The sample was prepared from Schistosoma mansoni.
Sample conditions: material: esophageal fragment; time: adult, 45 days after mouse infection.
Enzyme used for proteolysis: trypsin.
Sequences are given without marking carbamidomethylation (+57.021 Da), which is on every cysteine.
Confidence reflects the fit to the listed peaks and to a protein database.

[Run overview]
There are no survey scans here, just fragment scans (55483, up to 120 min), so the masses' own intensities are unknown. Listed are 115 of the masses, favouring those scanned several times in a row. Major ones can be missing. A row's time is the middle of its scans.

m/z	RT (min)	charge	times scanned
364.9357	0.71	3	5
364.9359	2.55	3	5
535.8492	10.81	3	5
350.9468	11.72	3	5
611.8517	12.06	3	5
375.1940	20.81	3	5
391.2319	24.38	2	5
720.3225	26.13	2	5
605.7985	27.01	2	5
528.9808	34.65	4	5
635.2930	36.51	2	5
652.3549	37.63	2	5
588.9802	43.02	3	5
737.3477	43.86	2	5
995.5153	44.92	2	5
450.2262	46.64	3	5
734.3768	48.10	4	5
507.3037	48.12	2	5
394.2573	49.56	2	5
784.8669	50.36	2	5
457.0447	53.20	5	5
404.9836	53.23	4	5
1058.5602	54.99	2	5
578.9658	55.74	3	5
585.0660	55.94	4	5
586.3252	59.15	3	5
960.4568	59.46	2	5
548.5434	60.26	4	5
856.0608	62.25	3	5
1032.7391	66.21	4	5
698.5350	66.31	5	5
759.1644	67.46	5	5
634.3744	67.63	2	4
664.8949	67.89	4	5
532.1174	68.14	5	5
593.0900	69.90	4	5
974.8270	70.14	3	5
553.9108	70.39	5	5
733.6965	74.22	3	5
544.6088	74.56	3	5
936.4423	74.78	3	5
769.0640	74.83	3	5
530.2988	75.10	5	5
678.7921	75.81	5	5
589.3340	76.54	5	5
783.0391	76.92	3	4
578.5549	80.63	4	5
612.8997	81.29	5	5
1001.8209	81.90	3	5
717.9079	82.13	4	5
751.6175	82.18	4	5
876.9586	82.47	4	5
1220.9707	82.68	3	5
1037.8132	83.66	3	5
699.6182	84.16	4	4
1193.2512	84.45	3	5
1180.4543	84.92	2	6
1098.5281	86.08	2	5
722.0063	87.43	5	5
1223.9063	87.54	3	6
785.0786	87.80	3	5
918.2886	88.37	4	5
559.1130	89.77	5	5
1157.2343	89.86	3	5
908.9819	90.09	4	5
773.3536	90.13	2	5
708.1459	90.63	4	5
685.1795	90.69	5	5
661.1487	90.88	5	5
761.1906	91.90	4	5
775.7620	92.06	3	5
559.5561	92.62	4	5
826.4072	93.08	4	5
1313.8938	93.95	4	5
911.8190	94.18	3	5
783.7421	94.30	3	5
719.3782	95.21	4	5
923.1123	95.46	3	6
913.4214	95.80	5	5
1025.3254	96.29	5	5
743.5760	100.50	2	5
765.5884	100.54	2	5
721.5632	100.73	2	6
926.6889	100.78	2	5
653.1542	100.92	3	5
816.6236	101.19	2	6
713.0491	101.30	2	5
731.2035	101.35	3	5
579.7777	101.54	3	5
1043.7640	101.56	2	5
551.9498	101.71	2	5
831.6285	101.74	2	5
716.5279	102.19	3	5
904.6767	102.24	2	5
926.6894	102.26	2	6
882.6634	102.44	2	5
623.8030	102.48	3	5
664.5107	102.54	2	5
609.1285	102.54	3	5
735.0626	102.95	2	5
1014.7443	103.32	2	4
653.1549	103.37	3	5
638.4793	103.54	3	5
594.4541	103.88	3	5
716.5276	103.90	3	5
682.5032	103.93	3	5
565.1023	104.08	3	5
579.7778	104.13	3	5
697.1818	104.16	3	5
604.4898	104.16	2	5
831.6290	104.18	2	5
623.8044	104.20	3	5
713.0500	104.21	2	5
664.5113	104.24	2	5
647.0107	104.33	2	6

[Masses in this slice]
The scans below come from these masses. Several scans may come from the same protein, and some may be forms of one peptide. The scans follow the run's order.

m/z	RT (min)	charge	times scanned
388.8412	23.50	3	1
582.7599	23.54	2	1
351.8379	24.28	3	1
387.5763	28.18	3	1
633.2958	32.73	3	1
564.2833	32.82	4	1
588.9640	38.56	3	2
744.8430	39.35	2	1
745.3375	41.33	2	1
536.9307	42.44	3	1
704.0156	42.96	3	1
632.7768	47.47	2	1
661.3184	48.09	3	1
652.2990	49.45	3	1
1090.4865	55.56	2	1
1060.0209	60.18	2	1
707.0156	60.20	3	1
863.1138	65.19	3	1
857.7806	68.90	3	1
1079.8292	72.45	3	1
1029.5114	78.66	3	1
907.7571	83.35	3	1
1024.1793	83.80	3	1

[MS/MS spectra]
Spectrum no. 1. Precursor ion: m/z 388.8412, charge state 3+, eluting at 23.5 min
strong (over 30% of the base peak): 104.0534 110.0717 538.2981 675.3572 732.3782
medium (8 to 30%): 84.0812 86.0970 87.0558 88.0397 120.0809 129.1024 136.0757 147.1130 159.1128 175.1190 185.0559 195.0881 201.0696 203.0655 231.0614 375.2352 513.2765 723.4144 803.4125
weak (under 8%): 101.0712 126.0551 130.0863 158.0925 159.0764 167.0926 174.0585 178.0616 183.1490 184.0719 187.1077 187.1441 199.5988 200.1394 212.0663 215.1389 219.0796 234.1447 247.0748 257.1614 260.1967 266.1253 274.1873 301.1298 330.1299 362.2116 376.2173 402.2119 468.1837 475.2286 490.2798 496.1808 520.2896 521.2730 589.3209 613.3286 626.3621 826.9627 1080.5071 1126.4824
Interpreted peaks: 538.2981 [y(4)]; 104.0534 [imm. M]; 110.0717 [imm. H]; 732.3782 [y(6)]; 675.3572 [y(5)]; 175.1190 [y(1)]; 375.2352 [y(3)]; 231.0614 [internal DD]; 803.4125 [y(7)]; 88.0397 [imm. D]; 136.0757 [imm. Y]; 195.0881 [internal GH]; 203.0655 [internal DD-CO]; 274.1873 [y(2)]; 521.2730 [y(4)-NH3]; 167.0926 [internal GH-CO]; 266.1253 [internal AGH]; 158.0925 [y(1)-NH3]; 520.2896 [y(4)-H2O]; 219.0796 [a(2)]; 257.1614 [y(2)-NH3]; 301.1298 [internal HY]; 402.2119 [y(7) 2+]; 247.0748 [b(2)]
ID: MDDAGHYTVR (near certain, 99%)
Protein: non-specific serine/threonine protein kinase (A0A5K4ELN3)
Looks chimeric with: NNITPLHAASK, 3+, precursor 389.22. Ions: 147.1130 [y(1)]; 234.1447 [y(2)]; 376.2173 [y(4)]; 513.2765 [y(5)]; 626.3621 [y(6)]; 723.4144 [y(7)]

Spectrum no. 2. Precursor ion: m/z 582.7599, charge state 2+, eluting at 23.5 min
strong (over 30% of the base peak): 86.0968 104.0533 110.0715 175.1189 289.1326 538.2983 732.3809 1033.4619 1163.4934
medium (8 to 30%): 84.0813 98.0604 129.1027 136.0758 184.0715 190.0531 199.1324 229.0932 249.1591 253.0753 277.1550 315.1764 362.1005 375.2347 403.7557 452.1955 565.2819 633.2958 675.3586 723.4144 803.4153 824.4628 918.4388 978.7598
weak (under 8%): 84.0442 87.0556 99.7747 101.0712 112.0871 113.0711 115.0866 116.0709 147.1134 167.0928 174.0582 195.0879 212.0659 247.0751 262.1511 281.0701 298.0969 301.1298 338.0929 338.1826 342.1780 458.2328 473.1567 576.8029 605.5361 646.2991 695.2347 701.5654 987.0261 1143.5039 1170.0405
Same neutral mass as scan 1, at another charge and at about the same time. Shared peaks include scan 1's b(2), y(1), y(3), y(4), y(5), y(6) and y(7).
Interpreted peaks: 175.1189 [y(1)]; 732.3809 [y(6)]; 538.2983 [y(4)]; 110.0715 [imm. H]; 104.0533 [imm. M]; 1033.4619 [y(9)]; 803.4153 [y(7)]; 362.1005 [b(3)]; 136.0758 [imm. Y]; 675.3586 [y(5)]; 918.4388 [y(8)]; 375.2347 [y(3)]; 338.1826 [y(5) 2+]; 112.0871 [imm. R-NH3]; 247.0751 [b(2)]
ID: MDDAGHYTVR (near certain, 99%)
Protein: non-specific serine/threonine protein kinase (A0A5K4ELN3)

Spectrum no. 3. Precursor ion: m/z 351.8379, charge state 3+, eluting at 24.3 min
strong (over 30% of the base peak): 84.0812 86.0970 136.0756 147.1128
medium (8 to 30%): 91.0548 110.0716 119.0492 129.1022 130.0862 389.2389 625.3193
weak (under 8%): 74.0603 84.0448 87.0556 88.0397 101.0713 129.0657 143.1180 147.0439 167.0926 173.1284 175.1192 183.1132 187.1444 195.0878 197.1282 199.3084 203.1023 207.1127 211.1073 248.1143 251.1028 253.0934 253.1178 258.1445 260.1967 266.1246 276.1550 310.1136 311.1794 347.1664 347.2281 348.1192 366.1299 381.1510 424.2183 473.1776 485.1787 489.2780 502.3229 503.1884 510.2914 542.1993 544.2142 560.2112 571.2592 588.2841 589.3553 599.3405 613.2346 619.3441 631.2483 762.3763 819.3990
Interpreted peaks: 136.0756 [imm. Y]; 86.0970 [imm. L/I]; 84.0812 [imm. K-NH3]; 147.1128 [y(1)]; 130.0862 [y(1)-NH3]; 129.1022 [y(1)-H2O]; 110.0716 [imm. H]; 625.3193 [y(5)]; 510.2914 [y(4)]; 195.0878 [internal GH]; 347.2281 [y(3)]; 762.3763 [y(6)]; 207.1127 [a(2)]; 253.0934 [internal HD]; 266.1246 [internal AGH]; 260.1967 [y(2)]; 88.0397 [imm. D]; 503.1884 [internal HDYS]; 381.1510 [internal AGHD]; 310.1136 [internal GHD]; 544.2142 [b(5)]; 251.1028 [internal YS]; 819.3990 [y(7)]; 366.1299 [internal DYS]; 101.0713 [internal AG-CO]; 167.0926 [internal GH-CO]; 348.1192 [internal DYS-H2O]; 129.0657 [internal AG]; 473.1776 [internal GHDY]; 74.0603 [y(1) 2+]
ID: YAGHDYSLK (near certain, 99%)
Protein: non-specific serine/threonine protein kinase (A0A5K4ELN3)

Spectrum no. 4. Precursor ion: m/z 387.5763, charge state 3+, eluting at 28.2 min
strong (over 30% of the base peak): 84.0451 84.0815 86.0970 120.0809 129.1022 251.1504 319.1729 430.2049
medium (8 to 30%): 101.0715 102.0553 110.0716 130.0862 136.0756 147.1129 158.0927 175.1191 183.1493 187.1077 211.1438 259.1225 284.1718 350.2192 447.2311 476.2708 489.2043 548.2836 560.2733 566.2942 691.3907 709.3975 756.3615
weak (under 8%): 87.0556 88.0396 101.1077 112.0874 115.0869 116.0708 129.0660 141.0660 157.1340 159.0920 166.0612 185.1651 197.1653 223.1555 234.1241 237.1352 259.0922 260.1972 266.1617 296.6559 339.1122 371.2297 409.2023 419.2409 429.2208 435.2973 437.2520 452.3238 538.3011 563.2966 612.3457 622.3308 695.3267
Interpreted peaks: 86.0970 [imm. L/I]; 84.0815 [imm. K-NH3]; 129.1022 [y(1)-H2O]; 84.0451 [imm. Q-NH3]; 709.3975 [y(6)]; 110.0716 [imm. H]; 147.1129 [y(1)]; 101.0715 [imm. Q]; 130.0862 [y(1)-NH3]; 691.3907 [y(6)-H2O]; 284.1718 [y(2)]; 612.3457 [y(5)]; 452.3238 [b(4)]; 563.2966 [internal PTQVH]; 266.1617 [y(2)-H2O]; 435.2973 [b(4)-NH3]; 101.1077 [a(1)]
ID: KIPLPTQVHK (very likely, 90%)
Protein: non-specific serine/threonine protein kinase (A0A5K4ELN3)
Looks chimeric with: LHVSEFQGSR, 3+, precursor 387.20. Ions: 175.1191 [y(1)]; 251.1504 [b(2)]; 319.1729 [y(3)]; 350.2192 [b(3)]; 437.2520 [b(4)]; 447.2311 [y(4)]; 566.2942 [b(5)]

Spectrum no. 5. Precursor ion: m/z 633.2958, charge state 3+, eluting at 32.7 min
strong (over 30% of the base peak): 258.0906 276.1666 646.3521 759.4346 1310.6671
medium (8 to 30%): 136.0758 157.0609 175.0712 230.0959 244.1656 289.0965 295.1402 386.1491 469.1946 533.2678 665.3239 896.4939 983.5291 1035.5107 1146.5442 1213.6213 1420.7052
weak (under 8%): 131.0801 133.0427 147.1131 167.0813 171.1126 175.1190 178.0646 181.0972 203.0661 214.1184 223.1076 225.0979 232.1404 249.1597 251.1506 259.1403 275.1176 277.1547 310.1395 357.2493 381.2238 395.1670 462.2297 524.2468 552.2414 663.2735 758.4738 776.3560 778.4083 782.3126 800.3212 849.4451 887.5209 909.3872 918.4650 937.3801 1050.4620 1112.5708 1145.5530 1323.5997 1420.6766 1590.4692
Interpreted peaks: 276.1666 [y(2)]; 1310.6671 [y(12)]; 646.3521 [y(6)]; 759.4346 [y(7)]; 258.0906 [internal PC]; 533.2678 [y(5)]; 386.1491 [internal PCQ]; 230.0959 [internal PC-CO]; 983.5291 [y(9)]; 896.4939 [y(8)]; 289.0965 [internal CQ]; 1420.7052 [y(13)-H2O]; 175.0712 [a(2)]; 1213.6213 [y(11)]; 665.3239 [internal PTESHL]; 1112.5708 [y(10)]; 175.1190 [y(1)]; 203.0661 [b(2)]; 552.2414 [internal PTESH]; 462.2297 [y(4)]; 225.0979 [internal SH]; 133.0427 [imm. C(cam)]; 259.1403 [y(2)-NH3]; 223.1076 [y(4)-NH3 2+]; 251.1506 [internal HL]
ID: SDPCQPTESHLIAADTR (near certain, 99%)
Protein: non-specific serine/threonine protein kinase (A0A5K4ELN3)

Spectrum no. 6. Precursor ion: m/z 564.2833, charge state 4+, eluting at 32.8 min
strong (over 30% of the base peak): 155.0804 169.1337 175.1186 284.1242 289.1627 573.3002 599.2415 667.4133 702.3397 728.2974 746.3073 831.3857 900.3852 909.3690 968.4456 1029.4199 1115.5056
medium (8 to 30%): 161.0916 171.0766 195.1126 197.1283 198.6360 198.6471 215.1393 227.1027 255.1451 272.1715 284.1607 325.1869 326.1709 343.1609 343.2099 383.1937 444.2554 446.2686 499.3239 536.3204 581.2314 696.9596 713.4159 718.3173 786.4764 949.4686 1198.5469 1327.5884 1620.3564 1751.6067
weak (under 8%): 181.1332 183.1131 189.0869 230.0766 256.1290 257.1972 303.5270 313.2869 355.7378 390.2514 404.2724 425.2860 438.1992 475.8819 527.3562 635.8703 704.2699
Interpreted peaks: 968.4456 [y(8)]; 831.3857 [y(7)]; 702.3397 [y(6)]; 1115.5056 [y(9)]; 667.4133 [b(6)]; 175.1186 [y(1)]; 573.3002 [y(5)]; 1198.5469 [y(10)-CH4SO]; 255.1451 [y(2)-NH3]; 444.2554 [y(4)]; 499.3239 [b(4)]; 1327.5884 [y(11)-CH4SO]; 326.1709 [internal PVE]; 272.1715 [y(2)]; 343.2099 [y(3)]; 343.1609 [y(6)-NH3 2+]; 257.1972 [b(2)]
ID: KKIEPAPVEM[Oxidation]FHEEETAPR (near certain, 99%)
Protein: non-specific serine/threonine protein kinase (A0A5K4ELN3)

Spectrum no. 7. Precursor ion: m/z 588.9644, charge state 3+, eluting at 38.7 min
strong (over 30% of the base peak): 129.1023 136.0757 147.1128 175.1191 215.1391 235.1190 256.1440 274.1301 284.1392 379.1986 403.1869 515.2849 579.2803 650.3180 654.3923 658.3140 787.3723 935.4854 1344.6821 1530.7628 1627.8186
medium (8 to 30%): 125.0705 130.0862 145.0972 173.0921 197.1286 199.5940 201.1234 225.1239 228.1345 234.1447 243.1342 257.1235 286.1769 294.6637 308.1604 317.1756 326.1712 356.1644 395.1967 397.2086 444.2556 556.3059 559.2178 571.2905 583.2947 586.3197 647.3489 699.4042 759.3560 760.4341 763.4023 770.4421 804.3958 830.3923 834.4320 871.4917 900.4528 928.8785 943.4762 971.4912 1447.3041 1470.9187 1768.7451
Interpreted peaks: 1530.7628 [y(12)]; 235.1190 [b(2)]; 175.1191 [y(1)]; 1344.6821 [y(11)]; 787.3723 [y(6)-NH3]; 403.1869 [b(3)-H2O]; 1627.8186 [y(13)]; 759.3560 [b(6)-H2O]; 830.3923 [b(7)-H2O]; 571.2905 [y(4)-NH3]; 804.3958 [y(6)]; 294.6637 [y(4) 2+]; 286.1769 [internal AIT]; 900.4528 [y(7)-NH3]; 943.4762 [b(8)-H2O]; 971.4912 [y(8)-NH3]
ID: HPWLNEAITDEQRR (very likely, 90%)
Protein: non-specific serine/threonine protein kinase (A0A5K4ELN3)

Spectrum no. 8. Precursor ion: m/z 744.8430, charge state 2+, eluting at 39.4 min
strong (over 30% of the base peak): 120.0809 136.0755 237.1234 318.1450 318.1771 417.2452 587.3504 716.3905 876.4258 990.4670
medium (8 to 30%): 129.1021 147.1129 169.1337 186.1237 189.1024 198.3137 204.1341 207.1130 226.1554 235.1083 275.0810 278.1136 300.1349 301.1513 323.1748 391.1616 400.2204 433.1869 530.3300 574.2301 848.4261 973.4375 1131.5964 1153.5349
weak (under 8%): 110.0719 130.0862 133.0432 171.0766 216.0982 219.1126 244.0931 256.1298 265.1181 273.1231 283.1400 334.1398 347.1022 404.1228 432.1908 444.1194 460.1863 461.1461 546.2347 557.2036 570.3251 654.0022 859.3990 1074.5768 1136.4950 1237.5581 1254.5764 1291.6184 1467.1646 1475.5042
Interpreted peaks: 120.0809 [imm. F]; 318.1771 [y(3)]; 990.4670 [y(9)]; 587.3504 [y(6)]; 876.4258 [y(8)]; 318.1450 [b(3)-H2O]; 716.3905 [y(7)]; 417.2452 [y(4)]; 136.0755 [imm. Y]; 237.1234 [internal TY-CO]; 204.1341 [y(2)]; 207.1130 [a(2)]; 301.1513 [y(3)-NH3]; 1153.5349 [y(10)]; 129.1021 [y(1)-H2O]; 973.4375 [y(9)-NH3]; 147.1129 [y(1)]; 530.3300 [y(5)]; 400.2204 [y(4)-NH3]; 278.1136 [internal YN]; 275.0810 [internal NC]; 235.1083 [b(2)]; 186.1237 [y(2)-H2O]; 461.1461 [internal NCEG]; 347.1022 [internal CEG]; 460.1863 [internal CEGL]; 859.3990 [y(8)-NH3]; 130.0862 [y(1)-NH3]; 1254.5764 [y(11)]; 570.3251 [y(6)-NH3]; 265.1181 [internal TY]; 1136.4950 [y(10)-NH3]; 404.1228 [internal NCE]; 1237.5581 [y(11)-NH3]; 133.0432 [imm. C(cam)]
ID: FSTYNCEGLVNGK (near certain, 99%)
Protein: non-specific serine/threonine protein kinase (A0A5K4ELN3)

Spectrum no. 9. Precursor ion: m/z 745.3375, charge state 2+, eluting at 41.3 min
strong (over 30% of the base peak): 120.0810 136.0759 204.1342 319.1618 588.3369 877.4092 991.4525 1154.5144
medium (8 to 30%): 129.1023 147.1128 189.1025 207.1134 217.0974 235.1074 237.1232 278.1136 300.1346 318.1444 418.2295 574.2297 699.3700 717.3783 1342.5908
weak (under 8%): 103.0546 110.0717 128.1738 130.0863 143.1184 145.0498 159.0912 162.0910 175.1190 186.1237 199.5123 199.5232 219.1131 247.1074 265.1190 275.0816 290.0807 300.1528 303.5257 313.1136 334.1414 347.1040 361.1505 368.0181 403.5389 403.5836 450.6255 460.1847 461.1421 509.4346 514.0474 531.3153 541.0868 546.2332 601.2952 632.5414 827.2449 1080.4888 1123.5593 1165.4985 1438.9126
Relative to scan 8, the neutral mass is about 0.99 Da heavier. Recurring here: that scan's b(2), y(1) and y(2). Shifted by that mass: that scan's y(3) to 319.1618, y(4) to 418.2295, y(5) to 531.3153, y(6) to 588.3369, y(7) to 717.3783.
Interpreted peaks: 120.0810 [imm. F]; 991.4525 [y(9)]; 877.4092 [y(8)]; 204.1342 [y(2)]; 319.1618 [y(3)]; 588.3369 [y(6)]; 136.0759 [imm. Y]; 1154.5144 [y(10)]; 318.1444 [b(3)-H2O]; 237.1232 [internal TY-CO]; 717.3783 [y(7)]; 129.1023 [y(1)-H2O]; 418.2295 [y(4)]; 207.1134 [a(2)]; 217.0974 [b(2)-H2O]; 147.1128 [y(1)]; 278.1136 [internal YN]; 235.1074 [b(2)]; 699.3700 [y(7)-H2O]; 1342.5908 [y(12)]; 531.3153 [y(5)]; 347.1040 [internal CEG]; 265.1190 [internal TY]; 130.0863 [y(1)-NH3]; 275.0816 [internal NC]; 460.1847 [internal CEGL]; 461.1421 [internal NCEG]; 290.0807 [internal CE]; 247.1074 [internal TY-H2O]; 186.1237 [y(2)-H2O]; 300.1528 [internal EGL]
ID: FSTYNCEGLVN[Deamidated]GK (near certain, 99%)
Protein: non-specific serine/threonine protein kinase (A0A5K4ELN3)

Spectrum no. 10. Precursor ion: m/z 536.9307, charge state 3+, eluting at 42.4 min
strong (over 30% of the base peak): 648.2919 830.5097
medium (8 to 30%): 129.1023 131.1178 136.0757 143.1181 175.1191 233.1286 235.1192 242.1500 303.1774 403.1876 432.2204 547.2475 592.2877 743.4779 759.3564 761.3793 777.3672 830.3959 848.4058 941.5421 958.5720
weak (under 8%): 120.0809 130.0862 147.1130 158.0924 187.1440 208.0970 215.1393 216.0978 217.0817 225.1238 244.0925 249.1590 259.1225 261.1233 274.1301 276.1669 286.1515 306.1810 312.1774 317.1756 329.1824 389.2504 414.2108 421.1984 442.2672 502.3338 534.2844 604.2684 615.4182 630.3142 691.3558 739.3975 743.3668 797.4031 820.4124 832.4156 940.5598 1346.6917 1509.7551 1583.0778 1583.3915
Relative to scan 7, this peptide measures about 156.10 Da lighter. Recurring here: that scan's b(2) and y(1). Shifted by that mass: scan 7's y(6) to 648.2919 (y(5) here).
Interpreted peaks: 648.2919 [y(5)]; 761.3793 [y(6)]; 777.3672 [b(6)]; 432.2204 [y(3)]; 175.1191 [y(1)]; 547.2475 [y(4)]; 303.1774 [y(2)]; 848.4058 [b(7)]; 235.1192 [b(2)]; 759.3564 [b(6)-H2O]; 403.1876 [b(3)-H2O]; 830.3959 [b(7)-H2O]; 832.4156 [y(7)]; 244.0925 [internal NE]; 534.2844 [b(4)]; 217.0817 [internal TD]; 158.0924 [y(1)-NH3]; 820.4124 [a(7)]; 216.0978 [internal NE-CO]; 414.2108 [y(3)-H2O]; 743.3668 [y(6)-H2O]; 630.3142 [b(5)-H2O]; 215.1393 [internal IT]; 286.1515 [y(2)-NH3]; 274.1301 [y(4) 2+]; 187.1440 [internal IT-CO]; 421.1984 [b(3)]
ID: HPWLNEAITDEQR (near certain, 99%)
Protein: non-specific serine/threonine protein kinase (A0A5K4ELN3)
Looks chimeric with: IQSGALLITR, 2+, precursor 536.33. Ions: 242.1500 [b(2)]; 276.1669 [y(2)]; 329.1824 [b(3)]; 389.2504 [y(3)]; 502.3338 [y(4)]; 615.4182 [y(5)]; 743.4779 [y(7)]; 830.5097 [y(8)]; 958.5720 [y(9)]

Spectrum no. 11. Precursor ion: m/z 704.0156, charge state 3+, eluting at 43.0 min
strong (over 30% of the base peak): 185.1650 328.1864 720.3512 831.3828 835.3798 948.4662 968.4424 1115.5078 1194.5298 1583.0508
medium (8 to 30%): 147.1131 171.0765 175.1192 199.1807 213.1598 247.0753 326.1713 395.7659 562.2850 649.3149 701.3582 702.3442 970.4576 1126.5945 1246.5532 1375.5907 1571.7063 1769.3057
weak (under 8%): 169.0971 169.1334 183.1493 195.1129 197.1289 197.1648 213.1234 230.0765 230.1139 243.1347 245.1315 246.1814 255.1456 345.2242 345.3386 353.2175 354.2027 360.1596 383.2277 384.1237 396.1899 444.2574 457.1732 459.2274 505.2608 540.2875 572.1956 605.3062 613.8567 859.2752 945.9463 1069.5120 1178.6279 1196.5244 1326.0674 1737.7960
Compared with scan 6, the neutral mass is about 144.08 Da lighter. Recurring here: scan 6's y(1), y(4), y(6), y(7), y(8) and y(9).
Interpreted peaks: 1115.5078 [y(9)]; 968.4424 [y(8)]; 831.3828 [y(7)]; 1375.5907 [y(11)]; 1246.5532 [y(10)]; 702.3442 [y(6)]; 326.1713 [internal PVE]; 175.1192 [y(1)]; 1571.7063 [y(13)]; 444.2574 [y(4)]; 360.1596 [internal VEM]; 353.2175 [b(3)-H2O]; 354.2027 [b(3)-NH3]; 255.1456 [y(2)-NH3]
ID: KIEPAPVEMFHEEETAPR (near certain, 99%)
Protein: non-specific serine/threonine protein kinase (A0A5K4ELN3)

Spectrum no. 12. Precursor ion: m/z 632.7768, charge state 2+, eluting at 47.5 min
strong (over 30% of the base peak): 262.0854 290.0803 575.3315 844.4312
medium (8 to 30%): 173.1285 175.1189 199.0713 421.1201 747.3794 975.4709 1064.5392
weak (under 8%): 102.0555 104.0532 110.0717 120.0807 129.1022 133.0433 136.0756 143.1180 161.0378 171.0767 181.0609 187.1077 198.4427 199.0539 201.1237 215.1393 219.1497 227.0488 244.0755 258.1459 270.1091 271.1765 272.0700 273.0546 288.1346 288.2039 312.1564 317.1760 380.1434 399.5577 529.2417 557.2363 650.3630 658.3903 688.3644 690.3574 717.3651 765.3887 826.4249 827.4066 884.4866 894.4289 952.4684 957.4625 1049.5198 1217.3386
Interpreted peaks: 844.4312 [y(7)]; 290.0803 [b(2)]; 575.3315 [y(4)]; 262.0854 [a(2)]; 975.4709 [y(8)]; 175.1189 [y(1)]; 747.3794 [y(6)]; 421.1201 [b(3)]; 133.0433 [a(1)]; 827.4066 [y(7)-NH3]; 104.0532 [imm. M]; 272.0700 [b(2)-H2O]; 690.3574 [y(5)]; 288.2039 [y(2)]; 102.0555 [imm. E]; 957.4625 [y(8)-H2O]; 826.4249 [y(7)-H2O]; 270.1091 [internal PGD]; 288.1346 [internal TW]; 271.1765 [y(2)-NH3]; 557.2363 [internal PGDTW]
ID: CEMPGDTWIR (near certain, 99%)
Protein: non-specific serine/threonine protein kinase (A0A5K4ELN3)

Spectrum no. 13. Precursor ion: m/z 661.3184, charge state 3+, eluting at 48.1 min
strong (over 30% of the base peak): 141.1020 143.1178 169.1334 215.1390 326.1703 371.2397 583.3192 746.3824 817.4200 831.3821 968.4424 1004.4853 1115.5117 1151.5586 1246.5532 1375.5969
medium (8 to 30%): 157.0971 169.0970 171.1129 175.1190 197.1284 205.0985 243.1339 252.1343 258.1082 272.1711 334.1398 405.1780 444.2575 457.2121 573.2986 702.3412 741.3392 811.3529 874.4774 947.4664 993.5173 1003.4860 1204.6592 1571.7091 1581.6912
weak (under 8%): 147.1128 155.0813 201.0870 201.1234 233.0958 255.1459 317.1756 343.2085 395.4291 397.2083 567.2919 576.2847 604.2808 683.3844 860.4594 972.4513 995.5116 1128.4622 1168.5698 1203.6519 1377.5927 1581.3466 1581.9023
Compared with scan 11, this peptide measures about 128.09 Da lighter. Recurring here: scan 11's y(4), y(6), y(7), y(8), y(9), y(10), y(11) and y(13).
Interpreted peaks: 968.4424 [y(8)]; 1115.5117 [y(9)]; 1151.5586 [b(10)]; 1246.5532 [y(10)]; 215.1390 [a(2)]; 831.3821 [y(7)]; 1375.5969 [y(11)]; 141.1020 [internal PA-CO]; 169.1334 [internal PV-CO]; 326.1703 [internal PVE]; 1571.7091 [y(13)]; 169.0970 [internal PA]; 197.1284 [internal PV]; 243.1339 [b(2)]; 702.3412 [y(6)]; 175.1190 [y(1)]; 272.1711 [y(2)]; 444.2575 [y(4)]; 573.2986 [y(5)]; 457.2121 [internal PVEM]; 741.3392 [internal PVEMFH]; 255.1459 [y(2)-NH3]; 343.2085 [y(3)]; 576.2847 [b(10) 2+]; 604.2808 [internal PVEMF]; 397.2083 [internal APVE]
ID: IEPAPVEMFHEEETAPR (near certain, 99%)
Protein: non-specific serine/threonine protein kinase (A0A5K4ELN3)

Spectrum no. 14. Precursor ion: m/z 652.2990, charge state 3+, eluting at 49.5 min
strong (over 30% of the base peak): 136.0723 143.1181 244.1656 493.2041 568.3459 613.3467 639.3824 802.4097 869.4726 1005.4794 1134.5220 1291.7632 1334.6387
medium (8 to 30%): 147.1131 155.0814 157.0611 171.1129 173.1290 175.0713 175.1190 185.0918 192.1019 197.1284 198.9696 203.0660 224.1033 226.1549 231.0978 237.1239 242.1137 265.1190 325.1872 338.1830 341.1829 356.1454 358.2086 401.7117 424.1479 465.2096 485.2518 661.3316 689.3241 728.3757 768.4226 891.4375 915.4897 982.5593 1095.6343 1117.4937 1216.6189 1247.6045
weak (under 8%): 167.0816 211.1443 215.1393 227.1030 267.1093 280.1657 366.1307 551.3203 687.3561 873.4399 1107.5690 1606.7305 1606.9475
Interpreted peaks: 1134.5220 [y(8)]; 1005.4794 [y(7)]; 1334.6387 [y(10)]; 613.3467 [y(4)]; 1247.6045 [y(9)]; 891.4375 [y(6)]; 728.3757 [y(5)]; 175.1190 [y(1)]; 203.0660 [b(2)]; 485.2518 [y(3)]; 1117.4937 [y(8)-NH3]; 338.1830 [y(2)]; 242.1137 [internal GPS]; 224.1033 [internal GPS-H2O]; 175.0713 [a(2)]; 366.1307 [b(3)]
ID: SDYTGPSIENYDKFYR (near certain, 99%)
Protein: non-specific serine/threonine protein kinase (A0A5K4ELN3)
Looks chimeric with: VAPEEHPVLLTEAPLNPK, 3+, precursor 652.03. Ions: 147.1131 [y(1)]; 171.1129 [b(2)]; 244.1656 [y(2)]; 358.2086 [y(3)]; 568.3459 [y(5)]; 639.3824 [y(6)]; 768.4226 [y(7)]; 869.4726 [y(8)]; 982.5593 [y(9)]; 1291.7632 [y(12)]

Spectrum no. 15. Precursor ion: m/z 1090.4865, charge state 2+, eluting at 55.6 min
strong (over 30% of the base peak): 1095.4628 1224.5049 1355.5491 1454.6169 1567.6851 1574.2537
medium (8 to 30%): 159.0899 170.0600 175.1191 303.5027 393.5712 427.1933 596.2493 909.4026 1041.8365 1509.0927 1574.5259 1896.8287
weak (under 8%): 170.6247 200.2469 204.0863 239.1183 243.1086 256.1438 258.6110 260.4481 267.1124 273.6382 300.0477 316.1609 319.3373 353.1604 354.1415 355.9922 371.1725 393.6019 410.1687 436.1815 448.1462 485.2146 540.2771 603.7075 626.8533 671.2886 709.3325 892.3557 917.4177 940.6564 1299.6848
Interpreted peaks: 1095.4628 [y(9)]; 1355.5491 [y(11)]; 1454.6169 [y(12)]; 1224.5049 [y(10)]; 1567.6851 [y(13)]; 909.4026 [y(7)]; 159.0899 [imm. W]; 175.1191 [y(1)]; 1896.8287 [y(16)]; 427.1933 [internal PSNQ]; 256.1438 [a(2)]; 709.3325 [b(6)-NH3]; 540.2771 [internal PSNQL]; 485.2146 [b(4)]; 371.1725 [b(3)]; 243.1086 [internal NQ]; 353.1604 [b(3)-H2O]
ID: WPSNQLVMEGENAQFNCR (near certain, 99%)
Protein: non-specific serine/threonine protein kinase (A0A5K4ELN3)

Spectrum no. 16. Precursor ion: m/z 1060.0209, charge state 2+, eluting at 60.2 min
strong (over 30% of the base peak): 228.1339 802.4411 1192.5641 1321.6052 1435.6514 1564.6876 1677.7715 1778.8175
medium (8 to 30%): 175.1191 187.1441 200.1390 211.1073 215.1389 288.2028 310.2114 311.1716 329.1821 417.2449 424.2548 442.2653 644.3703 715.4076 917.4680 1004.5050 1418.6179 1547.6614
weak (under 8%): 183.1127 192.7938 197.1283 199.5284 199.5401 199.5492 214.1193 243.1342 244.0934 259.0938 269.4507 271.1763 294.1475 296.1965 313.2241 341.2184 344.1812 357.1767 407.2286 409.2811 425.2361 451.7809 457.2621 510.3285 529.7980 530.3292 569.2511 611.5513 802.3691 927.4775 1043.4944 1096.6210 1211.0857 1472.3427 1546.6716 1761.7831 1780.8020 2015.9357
Interpreted peaks: 1192.5641 [y(11)]; 1435.6514 [y(13)]; 228.1339 [b(2)]; 1564.6876 [y(14)]; 802.4411 [y(7)]; 1321.6052 [y(12)]; 1677.7715 [y(15)]; 1778.8175 [y(16)]; 175.1191 [y(1)]; 417.2449 [y(3)]; 288.2028 [y(2)]; 424.2548 [b(4)-H2O]; 1004.5050 [y(9)]; 215.1389 [internal IT]; 1547.6614 [y(14)-NH3]; 442.2653 [b(4)]; 311.1716 [internal NIT-H2O]; 917.4680 [y(8)]; 644.3703 [y(5)]; 1418.6179 [y(13)-NH3]; 187.1441 [internal IT-CO]; 715.4076 [y(6)]; 329.1821 [internal NIT]; 200.1390 [a(2)]; 211.1073 [b(2)-NH3]; 1546.6716 [y(14)-H2O]; 927.4775 [b(8)]; 341.2184 [b(3)]; 197.1283 [internal IT-H2O]; 1761.7831 [y(16)-NH3]; 530.3292 [y(4)]; 344.1812 [internal TLE]; 313.2241 [a(3)]; 244.0934 [internal EN]; 457.2621 [internal ITLE]; 357.1767 [internal LEN]; 425.2361 [b(4)-NH3]; 271.1763 [y(2)-NH3]; 243.1342 [internal LE]
ID: LNITLENEMGSDSANIELR (near certain, 99%)
Protein: non-specific serine/threonine protein kinase (A0A5K4ELN3)

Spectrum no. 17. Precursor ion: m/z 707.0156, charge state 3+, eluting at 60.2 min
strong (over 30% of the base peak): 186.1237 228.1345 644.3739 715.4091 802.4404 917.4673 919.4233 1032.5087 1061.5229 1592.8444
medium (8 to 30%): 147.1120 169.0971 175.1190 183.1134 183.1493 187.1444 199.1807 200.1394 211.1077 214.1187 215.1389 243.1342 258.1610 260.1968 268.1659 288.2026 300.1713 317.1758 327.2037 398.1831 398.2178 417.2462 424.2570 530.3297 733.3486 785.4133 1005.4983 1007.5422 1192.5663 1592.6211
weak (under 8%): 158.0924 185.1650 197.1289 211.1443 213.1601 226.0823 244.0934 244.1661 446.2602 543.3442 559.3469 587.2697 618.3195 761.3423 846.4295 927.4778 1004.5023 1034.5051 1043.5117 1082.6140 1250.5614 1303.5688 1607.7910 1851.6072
Same neutral mass as scan 16, in a different charge state and at about the same time. The peaks in common include scan 16's y(3), y(4), y(5), y(6), y(7), y(8), y(9) and y(11).
Interpreted peaks: 1061.5229 [y(10)]; 802.4404 [y(7)]; 644.3739 [y(5)]; 228.1345 [b(2)]; 917.4673 [y(8)]; 715.4091 [y(6)]; 288.2026 [y(2)]; 175.1190 [y(1)]; 1192.5663 [y(11)]; 417.2462 [y(3)]; 215.1389 [internal IT]; 200.1394 [a(2)]; 424.2570 [b(4)-H2O]; 187.1444 [internal IT-CO]; 211.1077 [b(2)-NH3]; 530.3297 [y(4)]; 243.1342 [internal LE]; 785.4133 [y(7)-NH3]; 1043.5117 [y(10)-H2O]; 927.4778 [b(8)]; 197.1289 [internal IT-H2O]; 244.0934 [internal EN]; 1004.5023 [y(9)]; 226.0823 [internal EN-H2O]; 158.0924 [y(1)-NH3]
ID: LNITLENEMGSDSANIELR (near certain, 99%)
Protein: non-specific serine/threonine protein kinase (A0A5K4ELN3)

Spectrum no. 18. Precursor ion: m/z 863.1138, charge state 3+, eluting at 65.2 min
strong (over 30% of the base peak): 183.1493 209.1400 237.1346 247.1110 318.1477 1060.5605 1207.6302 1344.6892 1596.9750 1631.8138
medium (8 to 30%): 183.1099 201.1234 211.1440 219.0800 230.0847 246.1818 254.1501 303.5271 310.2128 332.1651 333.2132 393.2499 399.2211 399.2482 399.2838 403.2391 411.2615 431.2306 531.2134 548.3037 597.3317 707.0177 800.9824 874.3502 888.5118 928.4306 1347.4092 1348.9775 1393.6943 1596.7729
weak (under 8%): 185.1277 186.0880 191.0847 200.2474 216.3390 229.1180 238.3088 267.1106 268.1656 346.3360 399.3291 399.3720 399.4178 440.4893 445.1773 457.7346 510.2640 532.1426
Interpreted peaks: 1631.8138 [y(14)]; 318.1477 [b(3)]; 1207.6302 [y(11)]; 1344.6892 [y(12)]; 247.1110 [b(2)]; 1060.5605 [y(10)]; 183.1493 [internal PI-CO]; 219.0800 [internal M[Oxidation]A]; 201.1234 [internal LS]; 333.2132 [y(3)]; 211.1440 [internal PI]; 254.1501 [b(3)-CH4SO]; 310.2128 [internal PIV]; 548.3037 [y(5)]; 332.1651 [internal M[Oxidation]AL]; 888.5118 [y(8)]; 431.2306 [b(4)]; 411.2615 [internal PIVT]; 403.2391 [a(4)]; 246.1818 [y(2)]; 191.0847 [internal M[Oxidation]A-CO]; 185.1277 [internal AL]
ID: VM[Oxidation]ALSEPIVTWHFGDVQLSQSVK (near certain, 99%)
Protein: non-specific serine/threonine protein kinase (A0A5K4ELN3)

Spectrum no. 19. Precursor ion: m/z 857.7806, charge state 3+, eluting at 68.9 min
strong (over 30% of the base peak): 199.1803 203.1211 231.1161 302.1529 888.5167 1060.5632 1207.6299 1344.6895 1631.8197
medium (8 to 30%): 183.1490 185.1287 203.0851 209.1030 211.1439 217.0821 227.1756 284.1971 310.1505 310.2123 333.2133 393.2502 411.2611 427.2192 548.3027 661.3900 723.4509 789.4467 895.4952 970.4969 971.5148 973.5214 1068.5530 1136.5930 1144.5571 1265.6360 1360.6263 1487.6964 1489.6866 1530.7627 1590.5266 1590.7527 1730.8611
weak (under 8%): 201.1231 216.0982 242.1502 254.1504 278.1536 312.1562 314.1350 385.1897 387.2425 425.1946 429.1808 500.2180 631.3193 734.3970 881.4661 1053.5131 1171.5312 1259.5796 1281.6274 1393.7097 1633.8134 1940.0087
Relative to scan 18, this peptide measures about 16.00 Da lighter. The peaks in common include scan 18's y(3), y(5), y(8), y(10), y(11), y(12) and y(14). Shifted by that mass: that scan's b(2) to 231.1161, b(3) to 302.1529.
Interpreted peaks: 1344.6895 [y(12)]; 203.1211 [a(2)]; 231.1161 [b(2)]; 1207.6299 [y(11)]; 302.1529 [b(3)]; 1631.8197 [y(14)]; 1060.5632 [y(10)]; 888.5167 [y(8)]; 1530.7627 [y(13)]; 183.1490 [internal PI-CO]; 548.3027 [y(5)]; 211.1439 [internal PI]; 310.2123 [internal PIV]; 661.3900 [y(6)]; 333.2133 [y(3)]; 789.4467 [y(7)]; 203.0851 [internal MA]; 411.2611 [internal PIVT]; 217.0821 [internal SE]; 427.2192 [internal LSEP]; 185.1287 [internal AL]; 314.1350 [internal SEP]; 425.1946 [internal TWH]; 242.1502 [internal QL]; 201.1231 [internal LS]; 216.0982 [internal SQ]; 734.3970 [internal PIVTWH]
ID: VMALSEPIVTWHFGDVQLSQSVK (near certain, 99%)
Protein: non-specific serine/threonine protein kinase (A0A5K4ELN3)

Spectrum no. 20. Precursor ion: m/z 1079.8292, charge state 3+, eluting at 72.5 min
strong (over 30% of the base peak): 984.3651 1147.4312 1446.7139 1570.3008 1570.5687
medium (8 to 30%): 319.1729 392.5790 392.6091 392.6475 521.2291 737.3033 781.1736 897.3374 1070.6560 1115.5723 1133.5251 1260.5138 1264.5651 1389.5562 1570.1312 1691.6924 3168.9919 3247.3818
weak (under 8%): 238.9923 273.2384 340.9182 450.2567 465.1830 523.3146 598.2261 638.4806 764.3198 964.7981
Interpreted peaks: 1147.4312 [y(10)]; 984.3651 [y(9)]; 319.1729 [y(3)]; 1260.5138 [y(11)]; 1389.5562 [y(12)]; 897.3374 [y(8)]; 737.3033 [y(7)]; 1133.5251 [b(10)]; 1264.5651 [b(11)]; 521.2291 [y(5)]; 764.3198 [b(7)]
ID: KGDGNYEIQQMLGITSLEIYSCSESDSGR (very likely, 90%)
Protein: non-specific serine/threonine protein kinase (A0A5K4ELN3)

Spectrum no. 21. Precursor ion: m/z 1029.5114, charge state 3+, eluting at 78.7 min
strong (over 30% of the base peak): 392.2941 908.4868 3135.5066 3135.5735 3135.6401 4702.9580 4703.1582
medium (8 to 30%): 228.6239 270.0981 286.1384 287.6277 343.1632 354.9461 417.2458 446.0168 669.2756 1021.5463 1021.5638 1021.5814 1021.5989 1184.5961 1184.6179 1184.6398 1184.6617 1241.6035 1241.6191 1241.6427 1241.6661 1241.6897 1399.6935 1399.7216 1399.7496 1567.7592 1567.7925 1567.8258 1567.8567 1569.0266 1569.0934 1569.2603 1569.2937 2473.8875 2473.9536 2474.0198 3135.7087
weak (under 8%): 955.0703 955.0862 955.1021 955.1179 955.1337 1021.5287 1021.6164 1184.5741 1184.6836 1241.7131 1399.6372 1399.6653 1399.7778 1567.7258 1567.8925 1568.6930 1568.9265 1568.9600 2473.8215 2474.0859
Interpreted peaks: 908.4868 [y(7)]; 286.1384 [b(3)]; 417.2458 [y(3)]; 1567.8258 [y(14)]; 1241.6427 [y(10)]; 1184.6398 [y(9)]; 1021.5638 [y(8)]; 1399.7216 [y(12)]
ID: VEGVADGSALLSWSM[Oxidation]PAGTGYISQYIIER (very likely, 90%)
Protein: non-specific serine/threonine protein kinase (A0A5K4ELN3)

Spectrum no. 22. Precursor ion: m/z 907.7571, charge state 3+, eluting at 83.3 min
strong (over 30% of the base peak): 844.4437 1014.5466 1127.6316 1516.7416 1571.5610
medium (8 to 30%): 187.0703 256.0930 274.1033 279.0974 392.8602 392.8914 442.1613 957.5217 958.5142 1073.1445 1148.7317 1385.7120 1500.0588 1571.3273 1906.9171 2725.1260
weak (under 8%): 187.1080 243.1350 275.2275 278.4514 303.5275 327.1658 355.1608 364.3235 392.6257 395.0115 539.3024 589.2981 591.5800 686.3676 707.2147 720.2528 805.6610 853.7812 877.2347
Interpreted peaks: 1014.5466 [y(10)]; 844.4437 [y(8)]; 1516.7416 [y(14)]; 1127.6316 [y(11)]; 187.0703 [b(2)]; 256.0930 [b(3)-H2O]; 442.1613 [internal YDY]; 274.1033 [b(3)]; 1385.7120 [y(13)]; 279.0974 [internal YD]; 957.5217 [y(9)]; 539.3024 [y(5)]; 686.3676 [y(6)]; 355.1608 [b(4)-H2O]; 243.1350 [internal EL]; 187.1080 [internal SV]
ID: GESVYDYYDIMEELGIGTFGAVHR (very likely, 90%)
Protein: non-specific serine/threonine protein kinase (A0A5K4ELN3)

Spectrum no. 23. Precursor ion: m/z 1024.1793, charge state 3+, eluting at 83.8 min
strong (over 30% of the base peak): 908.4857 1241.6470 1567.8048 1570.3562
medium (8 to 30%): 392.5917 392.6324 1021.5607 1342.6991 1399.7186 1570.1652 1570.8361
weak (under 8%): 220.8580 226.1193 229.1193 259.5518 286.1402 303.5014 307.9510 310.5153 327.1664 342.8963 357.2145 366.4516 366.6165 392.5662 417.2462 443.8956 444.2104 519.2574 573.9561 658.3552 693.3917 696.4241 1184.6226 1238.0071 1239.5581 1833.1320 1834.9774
Compared with scan 21, this peptide measures about 16.00 Da lighter. Recurring here: that scan's b(3), y(3), y(7), y(8), y(9), y(10), y(12) and y(14).
Interpreted peaks: 1567.8048 [y(14)]; 908.4857 [y(7)]; 1241.6470 [y(10)]; 1021.5607 [y(8)]; 1399.7186 [y(12)]; 1342.6991 [y(11)]; 693.3917 [y(5)]; 1184.6226 [y(9)]; 417.2462 [y(3)]; 327.1664 [internal PAGT]; 286.1402 [b(3)]; 226.1193 [internal PAG]; 229.1193 [b(2)]
ID: VEGVADGSALLSWSMPAGTGYISQYIIER (very likely, 90%)
Protein: non-specific serine/threonine protein kinase (A0A5K4ELN3)

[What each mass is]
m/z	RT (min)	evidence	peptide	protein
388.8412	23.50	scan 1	MDDAGHYTVR	non-specific serine/threonine protein kinase (A0A5K4ELN3)
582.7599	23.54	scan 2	MDDAGHYTVR	non-specific serine/threonine protein kinase (A0A5K4ELN3)
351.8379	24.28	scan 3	YAGHDYSLK	non-specific serine/threonine protein kinase (A0A5K4ELN3)
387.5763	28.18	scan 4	KIPLPTQVHK	non-specific serine/threonine protein kinase (A0A5K4ELN3)
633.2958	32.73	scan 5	SDPCQPTESHLIAADTR	non-specific serine/threonine protein kinase (A0A5K4ELN3)
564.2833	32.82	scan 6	KKIEPAPVEM[Oxidation]FHEEETAPR	non-specific serine/threonine protein kinase (A0A5K4ELN3)
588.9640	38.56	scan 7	HPWLNEAITDEQRR	non-specific serine/threonine protein kinase (A0A5K4ELN3)
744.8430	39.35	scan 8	FSTYNCEGLVNGK	non-specific serine/threonine protein kinase (A0A5K4ELN3)
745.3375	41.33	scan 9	FSTYNCEGLVN[Deamidated]GK	non-specific serine/threonine protein kinase (A0A5K4ELN3)
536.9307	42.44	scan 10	HPWLNEAITDEQR	non-specific serine/threonine protein kinase (A0A5K4ELN3)
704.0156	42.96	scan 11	KIEPAPVEMFHEEETAPR	non-specific serine/threonine protein kinase (A0A5K4ELN3)
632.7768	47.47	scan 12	CEMPGDTWIR	non-specific serine/threonine protein kinase (A0A5K4ELN3)
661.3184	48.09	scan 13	IEPAPVEMFHEEETAPR	non-specific serine/threonine protein kinase (A0A5K4ELN3)
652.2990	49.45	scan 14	SDYTGPSIENYDKFYR	non-specific serine/threonine protein kinase (A0A5K4ELN3)
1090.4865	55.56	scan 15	WPSNQLVMEGENAQFNCR	non-specific serine/threonine protein kinase (A0A5K4ELN3)
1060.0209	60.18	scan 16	LNITLENEMGSDSANIELR	non-specific serine/threonine protein kinase (A0A5K4ELN3)
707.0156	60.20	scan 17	LNITLENEMGSDSANIELR	non-specific serine/threonine protein kinase (A0A5K4ELN3)
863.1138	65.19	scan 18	VM[Oxidation]ALSEPIVTWHFGDVQLSQSVK	non-specific serine/threonine protein kinase (A0A5K4ELN3)
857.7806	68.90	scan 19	VMALSEPIVTWHFGDVQLSQSVK	non-specific serine/threonine protein kinase (A0A5K4ELN3)
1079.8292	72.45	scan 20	KGDGNYEIQQMLGITSLEIYSCSESDSGR	non-specific serine/threonine protein kinase (A0A5K4ELN3)
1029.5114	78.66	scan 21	VEGVADGSALLSWSM[Oxidation]PAGTGYISQYIIER	non-specific serine/threonine protein kinase (A0A5K4ELN3)
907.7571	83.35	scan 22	GESVYDYYDIMEELGIGTFGAVHR	non-specific serine/threonine protein kinase (A0A5K4ELN3)
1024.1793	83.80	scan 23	VEGVADGSALLSWSMPAGTGYISQYIIER	non-specific serine/threonine protein kinase (A0A5K4ELN3)

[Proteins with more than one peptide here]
- Scans 1, 2, 3, 4, 5, 6, 7, 8, 9, 10, 11, 12, 13, 14, 15, 16, 17, 18, 19, 20, 21, 22 and 23: 18 peptides of non-specific serine/threonine protein kinase (A0A5K4ELN3). These scans cover residues 5255-5273, 5286-5324, 5330-5342, 5357-5373, 5386-5401, 5407-5440, 5676-5689, 5753-5793, 5798-5806, 5812-5821, 5854-5872 and 5913-5941 of its 6393 residues.